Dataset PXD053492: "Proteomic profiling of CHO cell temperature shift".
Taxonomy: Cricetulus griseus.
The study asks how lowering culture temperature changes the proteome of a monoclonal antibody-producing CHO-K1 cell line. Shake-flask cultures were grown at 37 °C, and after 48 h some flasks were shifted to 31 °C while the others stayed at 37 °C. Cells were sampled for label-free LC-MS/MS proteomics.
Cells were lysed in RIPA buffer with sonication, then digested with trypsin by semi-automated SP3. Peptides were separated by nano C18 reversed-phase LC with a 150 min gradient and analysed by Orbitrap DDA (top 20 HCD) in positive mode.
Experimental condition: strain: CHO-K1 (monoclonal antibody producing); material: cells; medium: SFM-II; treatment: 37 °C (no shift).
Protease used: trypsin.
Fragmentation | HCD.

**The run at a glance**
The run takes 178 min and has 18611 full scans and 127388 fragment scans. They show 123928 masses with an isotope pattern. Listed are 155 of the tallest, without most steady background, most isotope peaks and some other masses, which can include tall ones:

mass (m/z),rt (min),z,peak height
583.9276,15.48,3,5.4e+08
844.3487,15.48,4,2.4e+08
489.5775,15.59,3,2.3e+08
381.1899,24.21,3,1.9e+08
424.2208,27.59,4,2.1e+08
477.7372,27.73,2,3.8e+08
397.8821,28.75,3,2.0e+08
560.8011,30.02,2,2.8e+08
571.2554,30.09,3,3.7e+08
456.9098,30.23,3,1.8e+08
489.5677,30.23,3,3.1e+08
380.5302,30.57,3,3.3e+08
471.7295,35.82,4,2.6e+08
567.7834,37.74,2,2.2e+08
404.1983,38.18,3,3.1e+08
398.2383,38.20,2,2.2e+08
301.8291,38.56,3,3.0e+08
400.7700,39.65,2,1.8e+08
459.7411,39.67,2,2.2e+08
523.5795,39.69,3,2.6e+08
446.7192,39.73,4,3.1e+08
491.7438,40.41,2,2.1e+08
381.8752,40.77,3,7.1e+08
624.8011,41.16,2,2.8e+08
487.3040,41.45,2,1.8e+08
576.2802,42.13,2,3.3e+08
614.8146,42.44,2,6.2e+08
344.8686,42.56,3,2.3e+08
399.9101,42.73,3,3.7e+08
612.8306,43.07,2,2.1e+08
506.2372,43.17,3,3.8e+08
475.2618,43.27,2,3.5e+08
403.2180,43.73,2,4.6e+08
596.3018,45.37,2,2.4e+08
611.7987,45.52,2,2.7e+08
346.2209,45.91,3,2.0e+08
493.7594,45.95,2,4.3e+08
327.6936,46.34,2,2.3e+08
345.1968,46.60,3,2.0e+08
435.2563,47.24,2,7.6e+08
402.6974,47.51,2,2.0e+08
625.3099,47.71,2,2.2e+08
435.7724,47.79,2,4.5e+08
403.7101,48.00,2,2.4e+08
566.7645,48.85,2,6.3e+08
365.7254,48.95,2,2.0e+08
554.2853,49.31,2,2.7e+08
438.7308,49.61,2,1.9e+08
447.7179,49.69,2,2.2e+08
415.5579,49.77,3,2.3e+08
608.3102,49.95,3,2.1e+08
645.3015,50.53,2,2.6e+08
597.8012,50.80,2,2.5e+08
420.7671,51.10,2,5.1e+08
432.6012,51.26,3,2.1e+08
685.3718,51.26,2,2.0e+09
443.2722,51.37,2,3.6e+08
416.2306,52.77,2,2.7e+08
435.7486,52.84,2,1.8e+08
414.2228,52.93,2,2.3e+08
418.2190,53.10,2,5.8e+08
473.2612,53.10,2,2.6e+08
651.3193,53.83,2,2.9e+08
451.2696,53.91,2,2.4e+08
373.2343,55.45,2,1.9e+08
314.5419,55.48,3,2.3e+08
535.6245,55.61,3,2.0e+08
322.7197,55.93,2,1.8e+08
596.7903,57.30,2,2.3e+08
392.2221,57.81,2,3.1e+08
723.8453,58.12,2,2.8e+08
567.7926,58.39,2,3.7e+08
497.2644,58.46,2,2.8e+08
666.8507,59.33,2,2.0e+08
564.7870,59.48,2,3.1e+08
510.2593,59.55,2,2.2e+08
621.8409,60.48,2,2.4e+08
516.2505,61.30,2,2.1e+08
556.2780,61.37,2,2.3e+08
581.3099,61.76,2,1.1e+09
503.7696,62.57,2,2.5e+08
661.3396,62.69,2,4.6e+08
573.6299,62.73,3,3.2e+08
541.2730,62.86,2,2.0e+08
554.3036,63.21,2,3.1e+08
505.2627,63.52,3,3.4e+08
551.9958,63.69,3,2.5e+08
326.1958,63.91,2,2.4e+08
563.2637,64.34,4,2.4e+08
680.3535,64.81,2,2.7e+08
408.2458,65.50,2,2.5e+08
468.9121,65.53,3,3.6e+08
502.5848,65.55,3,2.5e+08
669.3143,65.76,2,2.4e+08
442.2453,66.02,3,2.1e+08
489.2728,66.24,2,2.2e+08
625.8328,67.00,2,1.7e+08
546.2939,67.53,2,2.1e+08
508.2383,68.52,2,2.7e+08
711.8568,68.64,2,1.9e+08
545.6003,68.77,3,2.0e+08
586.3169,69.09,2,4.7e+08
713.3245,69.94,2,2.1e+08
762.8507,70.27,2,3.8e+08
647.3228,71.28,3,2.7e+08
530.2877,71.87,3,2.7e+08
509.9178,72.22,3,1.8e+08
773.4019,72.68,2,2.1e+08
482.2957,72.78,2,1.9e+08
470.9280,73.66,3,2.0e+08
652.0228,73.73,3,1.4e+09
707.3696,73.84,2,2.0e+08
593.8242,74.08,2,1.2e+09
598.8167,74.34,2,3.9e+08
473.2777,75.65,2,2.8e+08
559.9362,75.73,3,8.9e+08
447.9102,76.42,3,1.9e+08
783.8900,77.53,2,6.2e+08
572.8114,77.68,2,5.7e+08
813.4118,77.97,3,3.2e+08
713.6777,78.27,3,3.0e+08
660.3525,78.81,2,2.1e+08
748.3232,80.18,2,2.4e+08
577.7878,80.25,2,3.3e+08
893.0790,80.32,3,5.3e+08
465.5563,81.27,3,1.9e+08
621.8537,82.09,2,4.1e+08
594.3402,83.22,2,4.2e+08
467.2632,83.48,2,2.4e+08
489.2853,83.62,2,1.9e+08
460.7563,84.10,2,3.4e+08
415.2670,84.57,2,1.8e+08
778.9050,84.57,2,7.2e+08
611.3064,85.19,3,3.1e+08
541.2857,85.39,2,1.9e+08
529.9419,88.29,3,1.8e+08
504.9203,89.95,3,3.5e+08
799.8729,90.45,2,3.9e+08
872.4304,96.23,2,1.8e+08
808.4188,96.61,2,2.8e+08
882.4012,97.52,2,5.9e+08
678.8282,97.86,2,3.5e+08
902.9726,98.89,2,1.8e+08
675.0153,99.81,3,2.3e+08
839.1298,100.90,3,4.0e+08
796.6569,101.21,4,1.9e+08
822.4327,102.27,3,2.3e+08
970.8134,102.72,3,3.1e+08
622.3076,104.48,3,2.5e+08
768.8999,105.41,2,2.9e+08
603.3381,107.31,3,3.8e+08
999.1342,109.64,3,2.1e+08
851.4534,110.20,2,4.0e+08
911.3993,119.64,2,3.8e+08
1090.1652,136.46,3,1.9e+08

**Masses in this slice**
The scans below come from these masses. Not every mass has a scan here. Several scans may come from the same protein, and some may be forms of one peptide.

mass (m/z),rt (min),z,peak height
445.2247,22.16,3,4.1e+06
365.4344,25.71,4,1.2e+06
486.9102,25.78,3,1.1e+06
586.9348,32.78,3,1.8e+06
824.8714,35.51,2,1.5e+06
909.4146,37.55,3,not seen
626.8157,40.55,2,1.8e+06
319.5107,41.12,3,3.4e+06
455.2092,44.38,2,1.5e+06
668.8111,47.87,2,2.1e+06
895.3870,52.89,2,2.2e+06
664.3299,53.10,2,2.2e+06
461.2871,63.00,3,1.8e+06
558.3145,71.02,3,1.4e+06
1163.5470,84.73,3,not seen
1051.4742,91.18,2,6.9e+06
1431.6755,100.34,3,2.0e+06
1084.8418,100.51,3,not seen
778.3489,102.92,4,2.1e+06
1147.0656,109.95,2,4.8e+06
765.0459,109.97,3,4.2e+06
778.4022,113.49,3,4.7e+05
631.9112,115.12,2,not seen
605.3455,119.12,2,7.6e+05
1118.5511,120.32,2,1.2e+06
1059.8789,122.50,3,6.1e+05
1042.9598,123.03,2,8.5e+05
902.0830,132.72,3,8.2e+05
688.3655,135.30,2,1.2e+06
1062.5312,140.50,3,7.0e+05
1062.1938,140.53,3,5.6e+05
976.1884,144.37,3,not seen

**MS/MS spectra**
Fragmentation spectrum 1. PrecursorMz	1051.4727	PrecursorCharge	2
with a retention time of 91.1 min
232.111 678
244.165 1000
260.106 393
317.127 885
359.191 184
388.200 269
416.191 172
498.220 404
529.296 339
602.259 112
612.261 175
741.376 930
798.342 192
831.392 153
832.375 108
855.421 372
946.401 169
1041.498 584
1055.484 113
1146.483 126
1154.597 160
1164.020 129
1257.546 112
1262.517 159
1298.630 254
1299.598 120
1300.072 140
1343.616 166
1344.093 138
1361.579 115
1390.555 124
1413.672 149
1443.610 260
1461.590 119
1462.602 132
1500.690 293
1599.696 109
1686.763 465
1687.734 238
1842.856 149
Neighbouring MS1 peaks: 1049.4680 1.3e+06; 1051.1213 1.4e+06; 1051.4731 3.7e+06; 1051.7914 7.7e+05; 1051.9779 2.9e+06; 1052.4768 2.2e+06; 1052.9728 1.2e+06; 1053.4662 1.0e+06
Peptide call: C[Carbamidomethyl]VGVGESDGSIWNPDGIDPK
ID confidence: near certain
Other possibilities: none found
Fragment assignments: y2 = 244.165; y3 = 359.191; y5 = 529.296; y7 = 741.376; y8 = 855.421; y9 = 1041.498; y10 = 1154.597; y12 = 1298.630; y13 = 1413.672; y14 = 1500.690; y16 = 1686.763; y18 = 1842.856; b2 = 260.106; b3 = 317.127; b4 = 416.191; b6 = 602.259; b13 = 1361.579; a2 = 232.111; a4 = 388.200; internal PDGID = 498.220

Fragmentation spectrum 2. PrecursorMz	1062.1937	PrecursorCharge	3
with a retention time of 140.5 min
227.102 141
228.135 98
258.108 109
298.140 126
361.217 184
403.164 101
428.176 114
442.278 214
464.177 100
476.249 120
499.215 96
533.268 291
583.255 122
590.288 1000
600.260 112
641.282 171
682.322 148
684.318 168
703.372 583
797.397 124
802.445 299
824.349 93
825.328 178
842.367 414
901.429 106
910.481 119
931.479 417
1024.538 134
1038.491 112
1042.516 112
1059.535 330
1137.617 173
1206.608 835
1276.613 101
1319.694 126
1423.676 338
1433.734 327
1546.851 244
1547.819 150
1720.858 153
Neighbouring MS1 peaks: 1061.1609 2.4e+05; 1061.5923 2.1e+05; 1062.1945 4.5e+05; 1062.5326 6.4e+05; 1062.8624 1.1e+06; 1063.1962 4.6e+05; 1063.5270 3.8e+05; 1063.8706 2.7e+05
Peptide call: SNPEATNQPVTEQEILNIFQEVIGGDSVR
ID confidence: near certain
Other possibilities: none found
Fragment assignments: y3 = 361.217; y4 = 476.249; y5 = 533.268; y6 = 590.288; y7 = 703.372; y8 = 802.445; y9 = 931.479; y10 = 1059.535; y11 = 1206.608; y12 = 1319.694; y13 = 1433.734; b4 = 428.176; b5 = 499.215; b6 = 600.260; b8 = 842.367; b10 = 1038.491; y10-NH3 = 1042.516; b8-H2O = 824.349; b8-NH3 = 825.328; internal PE = 227.102; internal LN = 228.135; internal EQ = 258.108; internal PEA = 298.140; internal PVTEQE = 684.318

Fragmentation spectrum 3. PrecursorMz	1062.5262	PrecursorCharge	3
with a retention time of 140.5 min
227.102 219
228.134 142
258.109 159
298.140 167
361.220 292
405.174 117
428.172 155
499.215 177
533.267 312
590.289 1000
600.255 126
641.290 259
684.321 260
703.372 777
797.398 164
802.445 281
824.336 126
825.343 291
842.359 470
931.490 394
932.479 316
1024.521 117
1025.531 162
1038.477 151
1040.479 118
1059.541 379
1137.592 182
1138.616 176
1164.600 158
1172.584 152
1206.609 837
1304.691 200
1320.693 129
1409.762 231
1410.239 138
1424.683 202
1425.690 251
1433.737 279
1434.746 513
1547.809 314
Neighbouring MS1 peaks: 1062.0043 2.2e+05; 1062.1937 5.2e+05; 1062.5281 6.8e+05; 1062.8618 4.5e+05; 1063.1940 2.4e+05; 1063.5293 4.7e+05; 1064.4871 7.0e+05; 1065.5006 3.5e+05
Peptide call: SNPEATNQPVTEQEILNIFQEVIGGDSVR selected as M+1
ID confidence: likely
Other possibilities: SNPEATNQPVTEQ[Deamidated]EILNIFQEVIGGDSVR - long shot; SNPEATNQPVTEQEILN[Deamidated]IFQEVIGGDSVR - long shot
Fragment assignments (top candidate): y3 = 361.220; y5 = 533.267; y6 = 590.289; y7 = 703.372; y8 = 802.445; y9 = 931.490; y10 = 1059.541; y11 = 1206.609; y13 = 1433.737; b4 = 428.172; b5 = 499.215; b6 = 600.255; b8 = 842.359; b10 = 1038.477; b8-NH3 = 825.343; internal PE = 227.102; internal LN = 228.134; internal EQ = 258.109; internal PEA = 298.140; internal FQE = 405.174; internal PEATNQ = 641.290; internal PVTEQE = 684.321; y13+i = 1434.746

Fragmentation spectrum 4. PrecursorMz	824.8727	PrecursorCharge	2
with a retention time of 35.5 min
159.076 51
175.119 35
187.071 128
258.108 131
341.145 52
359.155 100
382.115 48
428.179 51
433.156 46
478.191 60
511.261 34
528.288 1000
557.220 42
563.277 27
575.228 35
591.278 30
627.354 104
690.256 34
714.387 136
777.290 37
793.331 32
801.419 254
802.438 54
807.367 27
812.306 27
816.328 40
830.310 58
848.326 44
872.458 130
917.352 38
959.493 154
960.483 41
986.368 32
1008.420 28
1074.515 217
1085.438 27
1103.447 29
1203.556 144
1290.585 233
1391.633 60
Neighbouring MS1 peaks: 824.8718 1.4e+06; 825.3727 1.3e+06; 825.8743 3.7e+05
Peptide call: DAATSEDSASSVPQQR
ID confidence: near certain
Other possibilities: none found
Fragment assignments: y1 = 175.119; y4 = 528.288; y5 = 627.354; y6 = 714.387; y7 = 801.419; y8 = 872.458; y9 = 959.493; y10 = 1074.515; y11 = 1203.556; y12 = 1290.585; y13 = 1391.633; b2 = 187.071; b3 = 258.108; b4 = 359.155; b6 = 575.228; b7 = 690.256; b8 = 777.290; b9 = 848.326; y4-NH3 = 511.261; b4-H2O = 341.145; b5-H2O = 428.179; b6-H2O = 557.220; b9-H2O = 830.310; b10-H2O = 917.352; b12-H2O = 1103.447; a2 = 159.076; internal TSED = 433.156

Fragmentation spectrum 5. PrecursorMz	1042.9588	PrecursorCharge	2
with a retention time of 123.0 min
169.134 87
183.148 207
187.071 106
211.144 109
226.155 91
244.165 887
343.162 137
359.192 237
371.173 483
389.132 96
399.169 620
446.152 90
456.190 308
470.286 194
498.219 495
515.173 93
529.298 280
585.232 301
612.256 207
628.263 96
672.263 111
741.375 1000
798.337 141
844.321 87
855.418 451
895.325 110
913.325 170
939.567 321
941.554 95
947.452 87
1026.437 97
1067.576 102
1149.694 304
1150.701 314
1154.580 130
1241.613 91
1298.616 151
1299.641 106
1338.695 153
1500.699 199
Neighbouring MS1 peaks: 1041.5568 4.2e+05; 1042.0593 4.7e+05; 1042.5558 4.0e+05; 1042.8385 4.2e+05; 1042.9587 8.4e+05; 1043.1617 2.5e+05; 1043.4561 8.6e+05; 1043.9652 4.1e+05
Relative to scan 1, the neutral mass is about 17.03 Da lighter. Shared peaks include scan 1's y2, y3, y5, y7, y8, y10 and y14. Shifted by that mass: scan 1's b4 to 399.169, b6 to 585.232.
Peptide call: C[Pyro-carbamidomethyl]VGVGESDGSIWNPDGIDPK
ID confidence: likely
Other possibilities: none found
Fragment assignments: y2 = 244.165; y3 = 359.192; y5 = 529.298; y7 = 741.375; y8 = 855.418; y10 = 1154.580; y11 = 1241.613; y14 = 1500.699; b4 = 399.169; b5 = 456.190; b6 = 585.232; b7 = 672.263; y2-H2O = 226.155; b10-H2O = 913.325; a4 = 371.173; internal GE = 187.071; internal GVGE = 343.162; internal GESD = 389.132; internal PDGID = 498.219

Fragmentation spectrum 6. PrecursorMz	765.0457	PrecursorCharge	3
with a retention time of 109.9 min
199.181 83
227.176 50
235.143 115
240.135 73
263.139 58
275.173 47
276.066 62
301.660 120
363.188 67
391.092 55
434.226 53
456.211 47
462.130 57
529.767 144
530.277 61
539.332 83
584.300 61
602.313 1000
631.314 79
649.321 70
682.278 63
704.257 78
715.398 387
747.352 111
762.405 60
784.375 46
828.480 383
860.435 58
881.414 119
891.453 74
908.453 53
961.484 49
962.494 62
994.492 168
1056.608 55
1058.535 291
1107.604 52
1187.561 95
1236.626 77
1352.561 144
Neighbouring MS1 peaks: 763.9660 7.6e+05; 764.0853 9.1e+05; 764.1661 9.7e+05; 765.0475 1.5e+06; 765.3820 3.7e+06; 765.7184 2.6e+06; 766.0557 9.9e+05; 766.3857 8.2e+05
Peptide call: VYEGSILEADC[Carbamidomethyl]DILIPAASEK
ID confidence: near certain
Other possibilities: none found
Fragment assignments: y3 = 363.188; y4 = 434.226; y6 = 602.313; y6^2 = 301.660; y7 = 715.398; y8 = 828.480; y10 = 1056.608; b2 = 263.139; b6 = 649.321; b7 = 762.405; b8 = 891.453; b9 = 962.494; b12 = 1352.561; y6-H2O = 584.300; b6-H2O = 631.314; a2 = 235.143; internal IL-CO = 199.181; internal IL = 227.176; internal PAA = 240.135; internal DC[Carbamidomethyl] = 276.066; internal DC[Carbamidomethyl]D = 391.092; internal PAASE = 456.211; internal ADC[Carbamidomethyl]D = 462.130

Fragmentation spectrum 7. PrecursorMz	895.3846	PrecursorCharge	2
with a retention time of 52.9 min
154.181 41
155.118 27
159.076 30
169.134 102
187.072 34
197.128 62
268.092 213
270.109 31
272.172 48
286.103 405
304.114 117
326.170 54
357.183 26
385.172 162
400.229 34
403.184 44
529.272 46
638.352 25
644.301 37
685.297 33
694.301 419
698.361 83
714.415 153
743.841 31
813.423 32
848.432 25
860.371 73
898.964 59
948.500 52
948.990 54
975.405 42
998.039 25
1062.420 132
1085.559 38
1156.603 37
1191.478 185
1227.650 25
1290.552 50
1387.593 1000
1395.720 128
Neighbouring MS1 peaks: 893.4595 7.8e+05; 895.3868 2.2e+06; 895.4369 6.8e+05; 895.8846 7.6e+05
Peptide call: DSTVPVESDTDDEGAPR
ID confidence: near certain
Other possibilities: none found
Fragment assignments: y2 = 272.172; y4 = 400.229; y5 = 529.272; y6 = 644.301; y8 = 860.371; y9 = 975.405; y10 = 1062.420; y11 = 1191.478; y12 = 1290.552; y13 = 1387.593; y13^2 = 694.301; y14^2 = 743.841; b3 = 304.114; b4 = 403.184; y13-H2O^2 = 685.297; b3-H2O = 286.103; b4-H2O = 385.172; internal VP-CO = 169.134; internal VP = 197.128; internal PVE = 326.170
Probably co-isolated: DATSGQEVVTAGATPAAAGEGQPPSTGKK (3+), giving b2 = 187.072; y7 = 714.415; y11 = 1085.559; y12 = 1156.603; y15 = 1395.720

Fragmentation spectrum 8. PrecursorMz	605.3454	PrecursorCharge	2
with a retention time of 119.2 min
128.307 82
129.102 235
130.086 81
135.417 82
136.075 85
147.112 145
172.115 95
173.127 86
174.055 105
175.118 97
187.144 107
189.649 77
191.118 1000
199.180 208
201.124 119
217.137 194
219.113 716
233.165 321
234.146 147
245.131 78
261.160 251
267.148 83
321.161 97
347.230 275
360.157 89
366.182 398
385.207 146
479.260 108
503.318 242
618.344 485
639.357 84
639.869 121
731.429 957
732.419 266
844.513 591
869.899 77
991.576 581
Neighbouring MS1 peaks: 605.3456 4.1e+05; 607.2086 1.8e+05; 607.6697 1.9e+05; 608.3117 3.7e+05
Peptide call: AFFLLDGVLSK
ID confidence: near certain
Other possibilities: none found
Fragment assignments: y1 = 147.112; y2 = 234.146; y3 = 347.230; y5 = 503.318; y6 = 618.344; y7 = 731.429; y8 = 844.513; y9 = 991.576; b2 = 219.113; b3 = 366.182; b4 = 479.260; y1-H2O = 129.102; y1-NH3 = 130.086; a2 = 191.118; internal LS-CO = 173.127; internal LS = 201.124; internal FL-CO = 233.165; internal FL = 261.160; internal LDGV = 385.207

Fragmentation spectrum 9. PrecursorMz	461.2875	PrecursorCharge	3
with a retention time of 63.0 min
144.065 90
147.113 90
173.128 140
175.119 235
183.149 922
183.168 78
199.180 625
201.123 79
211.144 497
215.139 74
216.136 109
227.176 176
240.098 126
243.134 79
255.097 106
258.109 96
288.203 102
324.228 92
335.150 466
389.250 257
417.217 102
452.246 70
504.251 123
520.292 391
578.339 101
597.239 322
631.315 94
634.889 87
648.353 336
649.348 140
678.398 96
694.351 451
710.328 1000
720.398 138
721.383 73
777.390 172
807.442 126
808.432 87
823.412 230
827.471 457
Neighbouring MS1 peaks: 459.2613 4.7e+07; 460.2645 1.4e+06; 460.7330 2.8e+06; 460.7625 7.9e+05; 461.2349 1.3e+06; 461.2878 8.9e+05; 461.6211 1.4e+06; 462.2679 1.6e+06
Peptide call: ILLSKPLLSGGAGR
ID confidence: very likely
Other possibilities: none found
Fragment assignments: y1 = 175.119; y5 = 417.217; y6 = 504.251; y9 = 827.471; y12^2 = 578.339; y13^2 = 634.889; b2 = 227.176; a2 = 199.180; internal PLL = 324.228

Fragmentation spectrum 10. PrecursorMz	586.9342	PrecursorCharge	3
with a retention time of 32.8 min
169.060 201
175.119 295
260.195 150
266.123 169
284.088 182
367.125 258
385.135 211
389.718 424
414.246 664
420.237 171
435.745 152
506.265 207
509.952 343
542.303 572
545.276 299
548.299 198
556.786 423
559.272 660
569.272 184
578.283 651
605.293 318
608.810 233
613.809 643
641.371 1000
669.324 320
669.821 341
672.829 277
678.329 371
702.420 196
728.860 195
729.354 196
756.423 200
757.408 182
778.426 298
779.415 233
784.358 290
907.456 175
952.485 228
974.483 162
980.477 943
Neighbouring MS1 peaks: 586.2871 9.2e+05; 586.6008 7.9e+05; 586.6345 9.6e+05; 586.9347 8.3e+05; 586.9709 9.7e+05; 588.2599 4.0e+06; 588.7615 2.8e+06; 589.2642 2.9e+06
Peptide call: EGDTENTGDHGVLAAGSK selected as M+1
ID confidence: very likely
Other possibilities: none found
Fragment assignments: y8 = 702.420; y9^2 = 420.237; y11^2 = 506.265; y12^2 = 556.786; y13^2 = 613.809; y14^2 = 678.329; y15^2 = 728.860; y13-NH3^2 = 605.293; y14-H2O^2 = 669.324; y14-NH3^2 = 669.821; b2-H2O = 169.060; b3-H2O = 284.088; b4-H2O = 385.135

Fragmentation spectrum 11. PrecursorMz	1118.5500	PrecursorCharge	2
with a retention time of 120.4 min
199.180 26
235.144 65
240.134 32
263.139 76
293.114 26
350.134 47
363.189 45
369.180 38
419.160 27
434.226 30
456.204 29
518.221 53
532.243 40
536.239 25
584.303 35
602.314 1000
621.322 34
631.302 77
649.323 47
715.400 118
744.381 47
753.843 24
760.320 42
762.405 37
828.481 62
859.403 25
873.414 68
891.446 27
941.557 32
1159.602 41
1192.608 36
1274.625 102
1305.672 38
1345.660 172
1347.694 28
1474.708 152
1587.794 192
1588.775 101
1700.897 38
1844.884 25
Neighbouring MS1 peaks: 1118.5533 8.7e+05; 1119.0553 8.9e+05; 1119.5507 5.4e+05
Compared with scan 6, the neutral mass is about 57.03 Da lighter. Shared peaks include that scan's b6, b7, b8, y3, y4, y6, y7 and y8.
Peptide call: VYEGSILEADCDILIPAASEK
ID confidence: near certain
Other possibilities: none found
Fragment assignments: y3 = 363.189; y4 = 434.226; y6 = 602.314; y7 = 715.400; y8 = 828.481; y9 = 941.557; y11 = 1159.602; y12 = 1274.625; y13 = 1345.660; y14 = 1474.708; y15 = 1587.794; y16 = 1700.897; b2 = 263.139; b5 = 536.239; b6 = 649.323; b7 = 762.405; b8 = 891.446; y6-H2O = 584.303; b5-H2O = 518.221; b6-H2O = 631.302; b7-H2O = 744.381; a2 = 235.144; a6 = 621.322; internal PAA = 240.134; internal YE = 293.114; internal YEG = 350.134

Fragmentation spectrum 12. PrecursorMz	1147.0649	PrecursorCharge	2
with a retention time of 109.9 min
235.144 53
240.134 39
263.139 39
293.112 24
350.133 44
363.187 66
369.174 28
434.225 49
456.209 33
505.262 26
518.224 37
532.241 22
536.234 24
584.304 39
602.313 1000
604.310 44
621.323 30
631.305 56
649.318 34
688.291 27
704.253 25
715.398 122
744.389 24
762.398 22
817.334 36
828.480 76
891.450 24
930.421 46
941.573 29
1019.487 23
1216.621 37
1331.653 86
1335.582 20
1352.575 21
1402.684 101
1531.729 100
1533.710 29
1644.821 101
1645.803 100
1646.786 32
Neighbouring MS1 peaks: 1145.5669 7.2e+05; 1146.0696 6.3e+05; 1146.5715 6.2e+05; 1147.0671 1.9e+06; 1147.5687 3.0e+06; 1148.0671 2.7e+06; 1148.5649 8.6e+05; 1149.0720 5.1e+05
The same neutral mass as scan 6, at another charge and at about the same time. Recurring here: scan 6's b7, b8, b12, y3, y4, y6, y7 and y8.
Peptide call: VYEGSILEADC[Carbamidomethyl]DILIPAASEK
ID confidence: near certain
Other possibilities: none found
Fragment assignments: y3 = 363.187; y4 = 434.225; y5 = 505.262; y6 = 602.313; y7 = 715.398; y8 = 828.480; y9 = 941.573; y11 = 1216.621; y12 = 1331.653; y13 = 1402.684; y14 = 1531.729; y15 = 1644.821; b2 = 263.139; b5 = 536.234; b6 = 649.318; b7 = 762.398; b8 = 891.450; b12 = 1352.575; y6-H2O = 584.304; b5-H2O = 518.224; b6-H2O = 631.305; b7-H2O = 744.389; a2 = 235.144; a6 = 621.323; internal PAA = 240.134; internal YE = 293.112; internal YEG = 350.133; internal PAASE = 456.209

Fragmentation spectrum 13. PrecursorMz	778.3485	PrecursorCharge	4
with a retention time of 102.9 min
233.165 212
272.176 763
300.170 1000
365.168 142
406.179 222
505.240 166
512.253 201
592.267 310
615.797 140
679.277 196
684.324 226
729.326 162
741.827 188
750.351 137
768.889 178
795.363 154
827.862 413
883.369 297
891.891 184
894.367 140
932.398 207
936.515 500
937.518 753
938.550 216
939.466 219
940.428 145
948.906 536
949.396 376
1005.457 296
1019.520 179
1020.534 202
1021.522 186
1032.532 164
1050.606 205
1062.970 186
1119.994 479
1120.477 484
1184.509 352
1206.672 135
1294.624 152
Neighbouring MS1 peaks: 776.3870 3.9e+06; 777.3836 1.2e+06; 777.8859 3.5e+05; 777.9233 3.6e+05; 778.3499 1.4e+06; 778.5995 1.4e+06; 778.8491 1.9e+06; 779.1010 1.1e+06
Peptide call: LWLDNTENDLNQGDDHGFSPLHWAC[Carbamidomethyl]R
ID confidence: near certain
Other possibilities: none found
Fragment assignments: y4 = 592.267; y5 = 729.326; y5^2 = 365.168; y7 = 939.466; y10^2 = 615.797; y11^2 = 684.324; y14^2 = 827.862; y15^2 = 891.891; y16^2 = 948.906; y17^2 = 1005.457; y18^2 = 1062.970; y19^2 = 1119.994; y20^2 = 1184.509; b2 = 300.170; y8-NH3^2 = 505.240; y15-NH3^2 = 883.369; b16-NH3^2 = 932.398; a2 = 272.176

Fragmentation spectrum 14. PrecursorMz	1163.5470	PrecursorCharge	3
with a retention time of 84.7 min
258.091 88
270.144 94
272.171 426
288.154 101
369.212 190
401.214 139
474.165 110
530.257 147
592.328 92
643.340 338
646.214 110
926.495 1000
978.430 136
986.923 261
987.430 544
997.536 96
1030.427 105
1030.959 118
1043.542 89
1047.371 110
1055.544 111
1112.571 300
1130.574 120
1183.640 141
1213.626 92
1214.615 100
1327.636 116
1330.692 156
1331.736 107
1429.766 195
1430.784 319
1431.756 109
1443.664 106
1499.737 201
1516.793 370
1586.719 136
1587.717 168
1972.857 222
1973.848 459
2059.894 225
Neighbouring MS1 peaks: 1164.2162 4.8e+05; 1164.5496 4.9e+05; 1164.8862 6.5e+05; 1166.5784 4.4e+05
Peptide call: SVTVKPGTVGAGEFVSPC[Carbamidomethyl]ESGDNTGEPSVLEEPR
ID confidence: very likely
Other possibilities: none found
Fragment assignments: y2 = 272.171; y3 = 401.214; y4 = 530.257; y5 = 643.340; y8 = 926.495; y9 = 1055.544; y10 = 1112.571; y11 = 1213.626; y12 = 1327.636; y15 = 1586.719; y18 = 1972.857; y18^2 = 986.923; y19 = 2059.894; y19^2 = 1030.427; b3 = 288.154; b13 = 1183.640; b13^2 = 592.328; b14 = 1330.692; b15 = 1429.766; b16 = 1516.793; y18-NH3^2 = 978.430; b3-H2O = 270.144; b4-H2O = 369.212; internal PC[Carbamidomethyl] = 258.091; internal SPC[Carbamidomethyl]E = 474.165; internal PC[Carbamidomethyl]ESGD = 646.214; y18^2+i = 987.430; y15+i = 1587.717; y18+i = 1973.848

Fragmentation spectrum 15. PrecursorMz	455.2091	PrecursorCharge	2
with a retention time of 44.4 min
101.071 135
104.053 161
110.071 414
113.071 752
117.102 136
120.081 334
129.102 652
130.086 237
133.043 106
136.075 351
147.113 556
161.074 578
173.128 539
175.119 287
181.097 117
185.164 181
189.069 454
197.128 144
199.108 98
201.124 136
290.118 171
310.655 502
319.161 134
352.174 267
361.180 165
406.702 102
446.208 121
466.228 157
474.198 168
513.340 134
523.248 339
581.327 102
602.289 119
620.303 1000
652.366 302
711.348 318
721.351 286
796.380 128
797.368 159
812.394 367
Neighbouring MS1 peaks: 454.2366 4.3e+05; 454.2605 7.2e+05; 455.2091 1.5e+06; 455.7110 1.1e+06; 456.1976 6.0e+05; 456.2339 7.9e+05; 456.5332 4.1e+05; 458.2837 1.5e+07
Peptide call: GMTPGFGDK
ID confidence: near certain
Other possibilities: none found
Fragment assignments: y1 = 147.113; y3 = 319.161; y4 = 466.228; y5 = 523.248; y6 = 620.303; y6^2 = 310.655; y7 = 721.351; y7^2 = 361.180; b2 = 189.069; b3 = 290.118; y1-H2O = 129.102; y1-NH3 = 130.086; y6-H2O = 602.289; y7-H2O^2 = 352.174; a2 = 161.074; precursor-H2O^2 = 446.208; internal TP-H2O = 181.097; internal TP = 199.108; internal PGFGD = 474.198; M immonium = 104.053; F immonium = 120.081

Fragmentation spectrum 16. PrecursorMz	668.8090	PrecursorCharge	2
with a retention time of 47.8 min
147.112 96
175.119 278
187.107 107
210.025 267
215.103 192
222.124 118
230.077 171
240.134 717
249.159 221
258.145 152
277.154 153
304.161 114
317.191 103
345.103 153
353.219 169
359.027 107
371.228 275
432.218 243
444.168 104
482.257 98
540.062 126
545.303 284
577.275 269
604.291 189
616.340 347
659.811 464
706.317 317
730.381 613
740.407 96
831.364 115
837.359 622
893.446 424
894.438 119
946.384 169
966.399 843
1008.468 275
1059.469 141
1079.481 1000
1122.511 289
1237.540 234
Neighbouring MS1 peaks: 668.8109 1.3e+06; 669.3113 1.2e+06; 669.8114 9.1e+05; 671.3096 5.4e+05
Peptide call: VDNDYNALQER
ID confidence: near certain
Other possibilities: none found
Fragment assignments: y1 = 175.119; y2 = 304.161; y3 = 432.218; y4 = 545.303; y5 = 616.340; y6 = 730.381; y7 = 893.446; y8 = 1008.468; y9 = 1122.511; y10 = 1237.540; b2 = 215.103; b4 = 444.168; a2 = 187.107; internal DND = 345.103
Probably co-isolated: EKLEMEMEAAR (2+), giving b2 = 258.145; y3 = 317.191; b3 = 371.228; y5 = 577.275; y6 = 706.317; y7 = 837.359; y8 = 966.399; y9 = 1079.481

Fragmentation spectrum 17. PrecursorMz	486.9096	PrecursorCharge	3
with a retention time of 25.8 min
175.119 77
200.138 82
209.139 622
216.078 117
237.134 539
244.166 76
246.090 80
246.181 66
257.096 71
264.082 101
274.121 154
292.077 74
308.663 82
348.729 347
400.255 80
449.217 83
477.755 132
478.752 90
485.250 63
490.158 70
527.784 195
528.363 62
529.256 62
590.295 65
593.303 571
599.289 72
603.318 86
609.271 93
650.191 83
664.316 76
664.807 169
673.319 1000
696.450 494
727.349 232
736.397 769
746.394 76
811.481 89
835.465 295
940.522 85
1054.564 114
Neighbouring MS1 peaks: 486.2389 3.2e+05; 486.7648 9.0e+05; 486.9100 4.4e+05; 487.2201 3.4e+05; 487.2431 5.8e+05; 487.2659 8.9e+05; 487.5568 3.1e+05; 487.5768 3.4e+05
Peptide call: IC[Carbamidomethyl]MNEDPAKRPK
ID confidence: near certain
Other possibilities: none found
Fragment assignments: y2 = 244.166; y4 = 528.363; y6 = 696.450; y6^2 = 348.729; y7 = 811.481; y8 = 940.522; y9 = 1054.564; y9^2 = 527.784; y10^2 = 593.303; y11^2 = 673.319; y11^3 = 449.217; b2 = 274.121; y11-H2O^2 = 664.316; y11-NH3^2 = 664.807; internal AK = 200.138; internal MN = 246.090; internal C[Carbamidomethyl]M-CO = 264.082; internal C[Carbamidomethyl]M = 292.077; internal MNED = 490.158
Probably co-isolated: HVTFNQVK (2+), giving b2 = 237.134; y2 = 246.181; b4 = 485.250; b5 = 599.289; b6 = 727.349; y6 = 736.397; y7 = 835.465

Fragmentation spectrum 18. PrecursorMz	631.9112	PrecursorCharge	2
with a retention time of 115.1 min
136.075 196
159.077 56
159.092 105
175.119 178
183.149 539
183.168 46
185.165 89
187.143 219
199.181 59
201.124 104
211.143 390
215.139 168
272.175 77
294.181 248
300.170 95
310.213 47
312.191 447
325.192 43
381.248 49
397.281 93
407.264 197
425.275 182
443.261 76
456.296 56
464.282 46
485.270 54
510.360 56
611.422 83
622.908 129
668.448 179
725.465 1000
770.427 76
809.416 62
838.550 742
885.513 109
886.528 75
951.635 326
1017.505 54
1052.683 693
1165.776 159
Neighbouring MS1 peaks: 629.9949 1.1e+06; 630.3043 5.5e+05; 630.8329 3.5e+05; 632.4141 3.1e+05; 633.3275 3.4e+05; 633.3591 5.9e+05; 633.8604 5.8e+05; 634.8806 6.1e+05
Peptide call: PLTILGGPLLLR
ID confidence: near certain
Other possibilities: none found
Fragment assignments: y1 = 175.119; y5 = 611.422; y6 = 668.448; y7 = 725.465; y8 = 838.550; y9 = 951.635; y10 = 1052.683; b2 = 211.143; b3 = 312.191; b4 = 425.275; b3-H2O = 294.181; b4-H2O = 407.264; a2 = 183.149; a4 = 397.281; precursor-H2O^2 = 622.908; internal LT-CO = 187.143; internal LT = 215.139; internal GPLL = 381.248

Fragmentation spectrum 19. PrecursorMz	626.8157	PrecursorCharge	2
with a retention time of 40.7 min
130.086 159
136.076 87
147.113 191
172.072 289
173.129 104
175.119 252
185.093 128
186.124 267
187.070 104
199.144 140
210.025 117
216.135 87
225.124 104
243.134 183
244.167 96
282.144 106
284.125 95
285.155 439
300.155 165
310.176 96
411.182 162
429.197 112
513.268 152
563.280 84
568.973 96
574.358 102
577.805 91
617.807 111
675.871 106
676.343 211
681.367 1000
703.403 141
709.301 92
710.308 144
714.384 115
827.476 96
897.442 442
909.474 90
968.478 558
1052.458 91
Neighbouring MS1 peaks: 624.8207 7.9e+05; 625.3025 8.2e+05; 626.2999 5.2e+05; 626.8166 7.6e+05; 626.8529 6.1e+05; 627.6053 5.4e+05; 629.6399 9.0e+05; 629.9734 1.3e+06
Peptide call: NGLASEPGPTGPR
ID confidence: very likely
Other possibilities: none found
Fragment assignments: y1 = 175.119; y7 = 681.367; y9 = 897.442; y10 = 968.478; b2 = 172.072; b3 = 285.155; precursor-H2O^2 = 617.807; internal EPG = 284.125

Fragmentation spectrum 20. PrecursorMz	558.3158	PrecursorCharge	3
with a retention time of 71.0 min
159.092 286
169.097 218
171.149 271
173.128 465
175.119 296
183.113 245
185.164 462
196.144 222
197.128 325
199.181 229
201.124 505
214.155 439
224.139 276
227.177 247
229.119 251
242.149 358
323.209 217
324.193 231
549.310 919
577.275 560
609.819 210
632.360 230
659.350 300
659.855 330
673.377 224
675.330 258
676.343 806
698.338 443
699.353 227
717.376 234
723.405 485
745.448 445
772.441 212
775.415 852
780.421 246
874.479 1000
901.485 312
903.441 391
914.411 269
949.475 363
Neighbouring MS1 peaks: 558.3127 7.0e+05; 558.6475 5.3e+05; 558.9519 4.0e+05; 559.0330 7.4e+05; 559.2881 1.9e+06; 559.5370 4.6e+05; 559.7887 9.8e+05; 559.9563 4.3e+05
Peptide call: LNKVEAC[Carbamidomethyl]LLDKLEK
ID confidence: very likely
Other possibilities: none found
Fragment assignments: y5 = 632.360; y6 = 745.448; y10^2 = 609.819; y11^2 = 659.350; y12^2 = 723.405; y13^2 = 780.421; y11^2+i = 659.855

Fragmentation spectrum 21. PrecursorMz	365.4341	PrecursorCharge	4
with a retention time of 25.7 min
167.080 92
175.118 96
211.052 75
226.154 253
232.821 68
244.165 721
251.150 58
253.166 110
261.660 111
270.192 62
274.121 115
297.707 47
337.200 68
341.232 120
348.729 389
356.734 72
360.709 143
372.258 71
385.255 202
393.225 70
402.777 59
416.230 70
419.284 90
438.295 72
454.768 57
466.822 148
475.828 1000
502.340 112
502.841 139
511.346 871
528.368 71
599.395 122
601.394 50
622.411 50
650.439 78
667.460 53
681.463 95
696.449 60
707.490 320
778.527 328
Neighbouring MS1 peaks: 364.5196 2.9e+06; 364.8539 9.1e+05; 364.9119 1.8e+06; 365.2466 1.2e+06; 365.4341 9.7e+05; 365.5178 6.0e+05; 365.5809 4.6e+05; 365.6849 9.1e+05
The same neutral mass as scan 17, in a different charge state and at about the same time. Shared peaks include that scan's b2, y2, y6 and y6^2.
Peptide call: IC[Carbamidomethyl]MNEDPAKRPK
ID confidence: very likely
Other possibilities: none found
Fragment assignments: y2 = 244.165; y5 = 599.395; y6 = 696.449; y6^2 = 348.729; y6^3 = 232.821; b2 = 274.121; y2-H2O = 226.154

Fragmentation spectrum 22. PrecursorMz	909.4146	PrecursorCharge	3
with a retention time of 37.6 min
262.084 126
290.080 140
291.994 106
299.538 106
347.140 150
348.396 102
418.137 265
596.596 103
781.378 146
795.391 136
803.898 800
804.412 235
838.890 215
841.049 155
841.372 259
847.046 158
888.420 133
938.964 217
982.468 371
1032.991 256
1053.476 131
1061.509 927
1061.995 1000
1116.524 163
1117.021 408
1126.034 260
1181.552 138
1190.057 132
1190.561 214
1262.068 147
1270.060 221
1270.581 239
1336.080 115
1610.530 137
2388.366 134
Peptide call: SVC[Carbamidomethyl]EQGTSTVDQNSGKQDATVQTER selected as M+1
ID confidence: very likely
Other possibilities: none found
Fragment assignments: y7 = 804.412; y14^2 = 781.378; y15^2 = 838.890; y16^2 = 888.420; y17^2 = 938.964; y18^2 = 982.468; y19^2 = 1032.991; y20^2 = 1061.509; y22^2 = 1190.057; y23^2 = 1270.060; y23^3 = 847.046; b3 = 347.140; y21-H2O^2 = 1116.524; y21-NH3^2 = 1117.021; y22-NH3^2 = 1181.552; internal C[Carbamidomethyl]E-CO = 262.084; internal C[Carbamidomethyl]E = 290.080; internal C[Carbamidomethyl]EQ = 418.137; y22^2+i = 1190.561

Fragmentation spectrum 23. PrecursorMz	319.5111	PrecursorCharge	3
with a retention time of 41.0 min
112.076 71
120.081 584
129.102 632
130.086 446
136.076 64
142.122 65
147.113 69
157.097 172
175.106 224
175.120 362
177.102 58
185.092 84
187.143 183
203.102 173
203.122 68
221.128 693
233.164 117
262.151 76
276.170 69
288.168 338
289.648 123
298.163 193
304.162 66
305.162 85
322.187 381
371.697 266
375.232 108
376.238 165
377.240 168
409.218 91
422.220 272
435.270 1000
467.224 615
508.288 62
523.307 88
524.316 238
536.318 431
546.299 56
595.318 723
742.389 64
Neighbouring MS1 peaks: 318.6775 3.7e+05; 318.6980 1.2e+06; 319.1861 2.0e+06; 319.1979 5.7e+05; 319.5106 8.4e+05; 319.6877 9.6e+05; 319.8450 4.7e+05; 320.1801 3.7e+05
Peptide call: LTFKYER
ID confidence: near certain
Other possibilities: none found
Fragment assignments: y1 = 175.120; y2 = 304.162; y3 = 467.224; y4 = 595.318; y4^2 = 298.163; y5 = 742.389; y5^2 = 371.697; y6^2 = 422.220; y4-NH3^2 = 289.648; a2 = 187.143; F immonium = 120.081; Y immonium = 136.076

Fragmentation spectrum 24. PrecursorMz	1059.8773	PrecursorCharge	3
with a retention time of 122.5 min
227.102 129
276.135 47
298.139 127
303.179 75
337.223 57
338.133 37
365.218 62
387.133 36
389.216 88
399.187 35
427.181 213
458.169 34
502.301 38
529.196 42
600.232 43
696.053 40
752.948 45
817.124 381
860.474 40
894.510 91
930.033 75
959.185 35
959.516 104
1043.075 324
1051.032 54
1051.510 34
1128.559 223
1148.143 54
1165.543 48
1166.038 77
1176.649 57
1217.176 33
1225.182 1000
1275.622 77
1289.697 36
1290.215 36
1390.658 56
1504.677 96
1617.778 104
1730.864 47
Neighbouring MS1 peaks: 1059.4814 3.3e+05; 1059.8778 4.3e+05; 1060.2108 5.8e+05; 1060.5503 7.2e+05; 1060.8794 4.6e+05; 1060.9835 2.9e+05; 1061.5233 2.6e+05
Peptide call: [Acetyl]-MEPEAEPGPLPEAPADAAAAAVPLRAPEVLR
ID confidence: very likely
Other possibilities: none found
Fragment assignments: y15^2 = 752.948; y18^2 = 894.510; y19^2 = 930.033; y21^2 = 1043.075; y23^2 = 1148.143; y24^2 = 1176.649; y25^2 = 1225.182; y26^2 = 1289.697; y29^3 = 959.185; b4 = 529.196; b5 = 600.232; internal EP = 227.102; internal PEA = 298.139; internal PGPL = 365.218; internal EPEA = 427.181; y29^3+i = 959.516

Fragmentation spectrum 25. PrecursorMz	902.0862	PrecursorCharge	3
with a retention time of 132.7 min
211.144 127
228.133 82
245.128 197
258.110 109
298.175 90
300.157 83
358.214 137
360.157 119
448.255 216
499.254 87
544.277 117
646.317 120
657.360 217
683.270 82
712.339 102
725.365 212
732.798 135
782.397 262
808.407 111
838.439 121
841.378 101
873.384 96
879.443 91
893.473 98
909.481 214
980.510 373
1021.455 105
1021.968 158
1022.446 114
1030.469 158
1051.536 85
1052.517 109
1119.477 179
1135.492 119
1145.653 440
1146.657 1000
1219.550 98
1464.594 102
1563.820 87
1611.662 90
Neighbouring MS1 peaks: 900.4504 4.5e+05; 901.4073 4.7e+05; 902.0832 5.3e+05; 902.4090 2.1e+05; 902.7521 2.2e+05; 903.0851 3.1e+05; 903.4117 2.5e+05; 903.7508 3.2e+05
Peptide call: VNNVFDHFSDC[Carbamidomethyl]EFLAALYNPFGK
ID confidence: very likely
Other possibilities: none found
Fragment assignments: y4 = 448.255; y6 = 725.365; y7 = 838.439; y8 = 909.481; y9 = 980.510; b12 = 1464.594; b12^2 = 732.798; b13 = 1611.662

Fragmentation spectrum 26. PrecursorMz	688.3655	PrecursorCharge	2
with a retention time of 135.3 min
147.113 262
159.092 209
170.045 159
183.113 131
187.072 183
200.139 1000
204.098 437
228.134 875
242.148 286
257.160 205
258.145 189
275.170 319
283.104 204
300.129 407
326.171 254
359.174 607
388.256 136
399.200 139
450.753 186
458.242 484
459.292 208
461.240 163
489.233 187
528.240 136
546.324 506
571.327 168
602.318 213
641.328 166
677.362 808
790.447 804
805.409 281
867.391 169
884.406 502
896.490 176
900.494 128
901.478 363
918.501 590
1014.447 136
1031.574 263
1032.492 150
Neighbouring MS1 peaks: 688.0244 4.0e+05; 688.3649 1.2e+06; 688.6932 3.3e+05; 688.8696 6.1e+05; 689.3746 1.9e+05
Peptide call: NIMVIPDLYLNA
ID confidence: near certain
Other possibilities: none found
Fragment assignments: y2 = 204.098; y7 = 805.409; b2 = 228.134; b3 = 359.174; b4 = 458.242; b5 = 571.327; b8 = 896.490; y2-NH3 = 187.072; a2 = 200.139; internal IPD = 326.171; internal PDLY = 489.233; internal PDLYL = 602.318

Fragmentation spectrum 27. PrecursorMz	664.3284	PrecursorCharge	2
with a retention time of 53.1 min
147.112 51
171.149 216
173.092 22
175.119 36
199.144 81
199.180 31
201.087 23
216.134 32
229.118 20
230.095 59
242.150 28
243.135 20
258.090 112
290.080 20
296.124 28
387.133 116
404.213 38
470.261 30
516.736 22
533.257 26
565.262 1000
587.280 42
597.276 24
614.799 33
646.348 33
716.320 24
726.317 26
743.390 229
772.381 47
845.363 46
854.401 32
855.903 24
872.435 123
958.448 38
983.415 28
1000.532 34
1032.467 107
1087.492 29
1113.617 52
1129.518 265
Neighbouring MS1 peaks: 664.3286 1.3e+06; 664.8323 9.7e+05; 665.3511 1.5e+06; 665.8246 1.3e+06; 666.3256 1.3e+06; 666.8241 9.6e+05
Peptide call: VVPC[Carbamidomethyl]EPLEGAEK
ID confidence: near certain
Other possibilities: none found
Fragment assignments: y1 = 147.112; y4 = 404.213; y5 = 533.257; y7 = 743.390; y8 = 872.435; y9 = 1032.467; y9^2 = 516.736; y10 = 1129.518; y10^2 = 565.262; y11^2 = 614.799; b2 = 199.144; a2 = 171.149; internal AE-CO = 173.092; internal AE = 201.087; internal PC[Carbamidomethyl]-CO = 230.095; internal LE = 243.135; internal PC[Carbamidomethyl] = 258.090; internal C[Carbamidomethyl]E = 290.080; internal PC[Carbamidomethyl]E = 387.133; internal PC[Carbamidomethyl]EPLE = 726.317
Probably co-isolated: AAVELEEPEDAR (2+), giving y1 = 175.119; b3 = 242.150; y5 = 587.280; y6 = 716.320; y7 = 845.363; y8 = 958.448; y9 = 1087.492

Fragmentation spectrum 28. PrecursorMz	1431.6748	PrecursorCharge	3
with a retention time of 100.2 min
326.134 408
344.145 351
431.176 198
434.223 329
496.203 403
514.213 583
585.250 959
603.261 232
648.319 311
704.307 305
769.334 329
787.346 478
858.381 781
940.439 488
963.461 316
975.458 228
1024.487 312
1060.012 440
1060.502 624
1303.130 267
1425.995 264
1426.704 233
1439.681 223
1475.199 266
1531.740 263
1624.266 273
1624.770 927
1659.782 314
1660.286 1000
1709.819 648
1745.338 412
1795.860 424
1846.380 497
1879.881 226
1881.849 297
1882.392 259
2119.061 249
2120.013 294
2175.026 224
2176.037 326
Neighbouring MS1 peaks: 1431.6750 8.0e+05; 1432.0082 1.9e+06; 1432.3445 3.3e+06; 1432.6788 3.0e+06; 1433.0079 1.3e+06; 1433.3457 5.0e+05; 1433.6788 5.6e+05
Peptide call: no reliable match

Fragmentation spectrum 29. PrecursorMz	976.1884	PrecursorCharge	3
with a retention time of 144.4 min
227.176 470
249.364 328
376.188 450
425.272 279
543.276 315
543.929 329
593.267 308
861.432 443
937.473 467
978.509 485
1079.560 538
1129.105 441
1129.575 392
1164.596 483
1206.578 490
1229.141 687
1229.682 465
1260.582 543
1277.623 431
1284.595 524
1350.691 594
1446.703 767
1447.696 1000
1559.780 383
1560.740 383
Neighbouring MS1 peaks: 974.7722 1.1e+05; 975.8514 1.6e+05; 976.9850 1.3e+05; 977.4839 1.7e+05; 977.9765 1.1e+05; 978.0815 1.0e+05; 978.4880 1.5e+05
Peptide call: LLSGVEAVN[Deamidated]SIVALLSVDFHALEQDASK
ID confidence: likely
Other possibilities: none found
Fragment assignments: y8 = 861.432; y11 = 1260.582; y13 = 1446.703; y14 = 1559.780; y18^2 = 978.509; y20^2 = 1079.560; y21^2 = 1129.105; y22^2 = 1164.596; y23^2 = 1229.141; y26^2 = 1350.691; b2 = 227.176; y13+i = 1447.696

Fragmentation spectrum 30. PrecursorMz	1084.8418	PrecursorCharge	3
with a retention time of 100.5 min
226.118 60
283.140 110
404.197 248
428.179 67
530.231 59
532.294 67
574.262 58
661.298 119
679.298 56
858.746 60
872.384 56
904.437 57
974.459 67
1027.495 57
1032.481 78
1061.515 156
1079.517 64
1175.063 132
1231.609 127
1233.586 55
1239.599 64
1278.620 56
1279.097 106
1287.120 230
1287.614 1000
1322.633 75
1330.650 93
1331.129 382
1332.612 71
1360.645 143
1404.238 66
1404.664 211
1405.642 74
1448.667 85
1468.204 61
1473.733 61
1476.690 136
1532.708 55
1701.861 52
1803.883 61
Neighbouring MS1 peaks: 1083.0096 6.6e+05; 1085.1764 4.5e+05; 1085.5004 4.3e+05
Peptide call: no reliable match

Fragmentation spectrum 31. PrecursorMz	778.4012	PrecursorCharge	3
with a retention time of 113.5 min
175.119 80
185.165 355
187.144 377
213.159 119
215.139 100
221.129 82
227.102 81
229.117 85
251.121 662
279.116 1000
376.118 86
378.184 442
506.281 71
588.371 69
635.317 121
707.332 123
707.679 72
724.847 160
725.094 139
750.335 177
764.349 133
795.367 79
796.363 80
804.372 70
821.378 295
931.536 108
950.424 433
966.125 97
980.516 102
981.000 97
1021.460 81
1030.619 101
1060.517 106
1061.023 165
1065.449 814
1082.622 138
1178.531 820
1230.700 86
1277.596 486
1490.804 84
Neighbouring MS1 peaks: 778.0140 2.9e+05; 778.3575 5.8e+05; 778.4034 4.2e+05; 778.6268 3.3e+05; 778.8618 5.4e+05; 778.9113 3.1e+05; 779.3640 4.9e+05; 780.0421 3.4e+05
Peptide call: LVC[Carbamidomethyl]GDQGLGAMAEVETIVDKVK selected as M+1
ID confidence: likely
Other possibilities: none found
Fragment assignments: y5 = 588.371; y8 = 931.536; y9 = 1030.619; y11 = 1230.700; y19^2 = 980.516; y20^2 = 1060.517; b2 = 213.159; a2 = 185.165; y20^2+i = 1061.023

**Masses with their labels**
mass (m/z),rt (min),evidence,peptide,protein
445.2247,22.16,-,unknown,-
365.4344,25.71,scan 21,IC[Carbamidomethyl]MNEDPAKRPK,ilk
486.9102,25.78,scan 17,IC[Carbamidomethyl]MNEDPAKRPK,ilk
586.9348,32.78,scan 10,EGDTENTGDHGVLAAGSK selected as M+1,Tp53bp1
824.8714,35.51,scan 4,DAATSEDSASSVPQQR,Tp53bp1
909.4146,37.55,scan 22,SVC[Carbamidomethyl]EQGTSTVDQNSGKQDATVQTER selected as M+1,Tp53bp1
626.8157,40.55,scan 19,NGLASEPGPTGPR,Sgpp1
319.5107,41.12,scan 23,LTFKYER,Glud1
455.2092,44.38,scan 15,GMTPGFGDK,Glud1
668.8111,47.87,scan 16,VDNDYNALQER,Protein NNX3 (A0A8C2MPK4)
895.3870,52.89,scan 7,DSTVPVESDTDDEGAPR,Nmd3
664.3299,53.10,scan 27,VVPC[Carbamidomethyl]EPLEGAEK,Tp53bp1
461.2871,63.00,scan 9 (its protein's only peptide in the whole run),ILLSKPLLSGGAGR,Zmynd8 (rests on one peptide)
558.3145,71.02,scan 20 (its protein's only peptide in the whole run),LNKVEAC[Carbamidomethyl]LLDKLEK,Gamma-interferon-inducible lysosomal thiol reductase (G3H4A9) (rests on one peptide)
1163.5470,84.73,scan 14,SVTVKPGTVGAGEFVSPC[Carbamidomethyl]ESGDNTGEPSVLEEPR,Tp53bp1
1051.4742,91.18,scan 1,C[Carbamidomethyl]VGVGESDGSIWNPDGIDPK,Glud1
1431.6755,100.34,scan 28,unknown,-
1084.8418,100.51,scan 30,unknown,-
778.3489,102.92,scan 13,LWLDNTENDLNQGDDHGFSPLHWAC[Carbamidomethyl]R,ilk
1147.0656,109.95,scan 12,VYEGSILEADC[Carbamidomethyl]DILIPAASEK,Glud1
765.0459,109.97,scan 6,VYEGSILEADC[Carbamidomethyl]DILIPAASEK,Glud1
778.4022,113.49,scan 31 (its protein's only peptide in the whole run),LVC[Carbamidomethyl]GDQGLGAMAEVETIVDKVK selected as M+1 (uncertain),"Secretory carrier-associated membrane protein (A0A061I638), if the peptide is right (rests on one peptide)"
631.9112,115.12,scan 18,PLTILGGPLLLR,Ghitm
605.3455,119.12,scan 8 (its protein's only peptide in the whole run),AFFLLDGVLSK,Met (rests on one peptide)
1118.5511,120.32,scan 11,VYEGSILEADCDILIPAASEK,Glud1
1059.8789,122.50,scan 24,[Acetyl]-MEPEAEPGPLPEAPADAAAAAVPLRAPEVLR,Protein NNX3 (A0A8C2MPK4)
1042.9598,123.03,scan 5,C[Pyro-carbamidomethyl]VGVGESDGSIWNPDGIDPK (uncertain),"Glud1, if the peptide is right"
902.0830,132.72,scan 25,VNNVFDHFSDC[Carbamidomethyl]EFLAALYNPFGK,Tnfaip8
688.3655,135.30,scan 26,NIMVIPDLYLNA,Glud1
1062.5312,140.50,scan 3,SNPEATNQPVTEQEILNIFQEVIGGDSVR selected as M+1 (modification uncertain),Ints2
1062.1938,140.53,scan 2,SNPEATNQPVTEQEILNIFQEVIGGDSVR,Ints2
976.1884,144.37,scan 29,LLSGVEAVN[Deamidated]SIVALLSVDFHALEQDASK (uncertain),"Ints2, if the peptide is right"

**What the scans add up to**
- Scans 1, 6, 11, 12, 15, 23 and 26: 5 peptides of Glutamate dehydrogenase 1, mitochondrial (Glud1, A0A8C2MML4). These scans cover residues 294-302, 327-346, 366-386, 421-432 and 454-460 of its 558 residues. Scan 5 may belong here too.
- Scans 4, 10, 14, 22 and 27: 5 peptides of TP53-binding protein 1 (Tp53bp1, A0A9J7G6Z8). These scans cover residues 591-608, 776-787, 1102-1117, 1182-1206 and 1693-1726 of its 1979 residues.
- Scans 13, 17 and 21: 2 peptides of Scaffold protein ILK (ilk, C0SSX9). These scans cover residues 18-43 and 427-438 of its 452 residues.
- Scans 16 and 24: 2 peptides of Protein NNX3 (A0A8C2MPK4). These scans cover residues 1-31 and 53-63 of its 536 residues.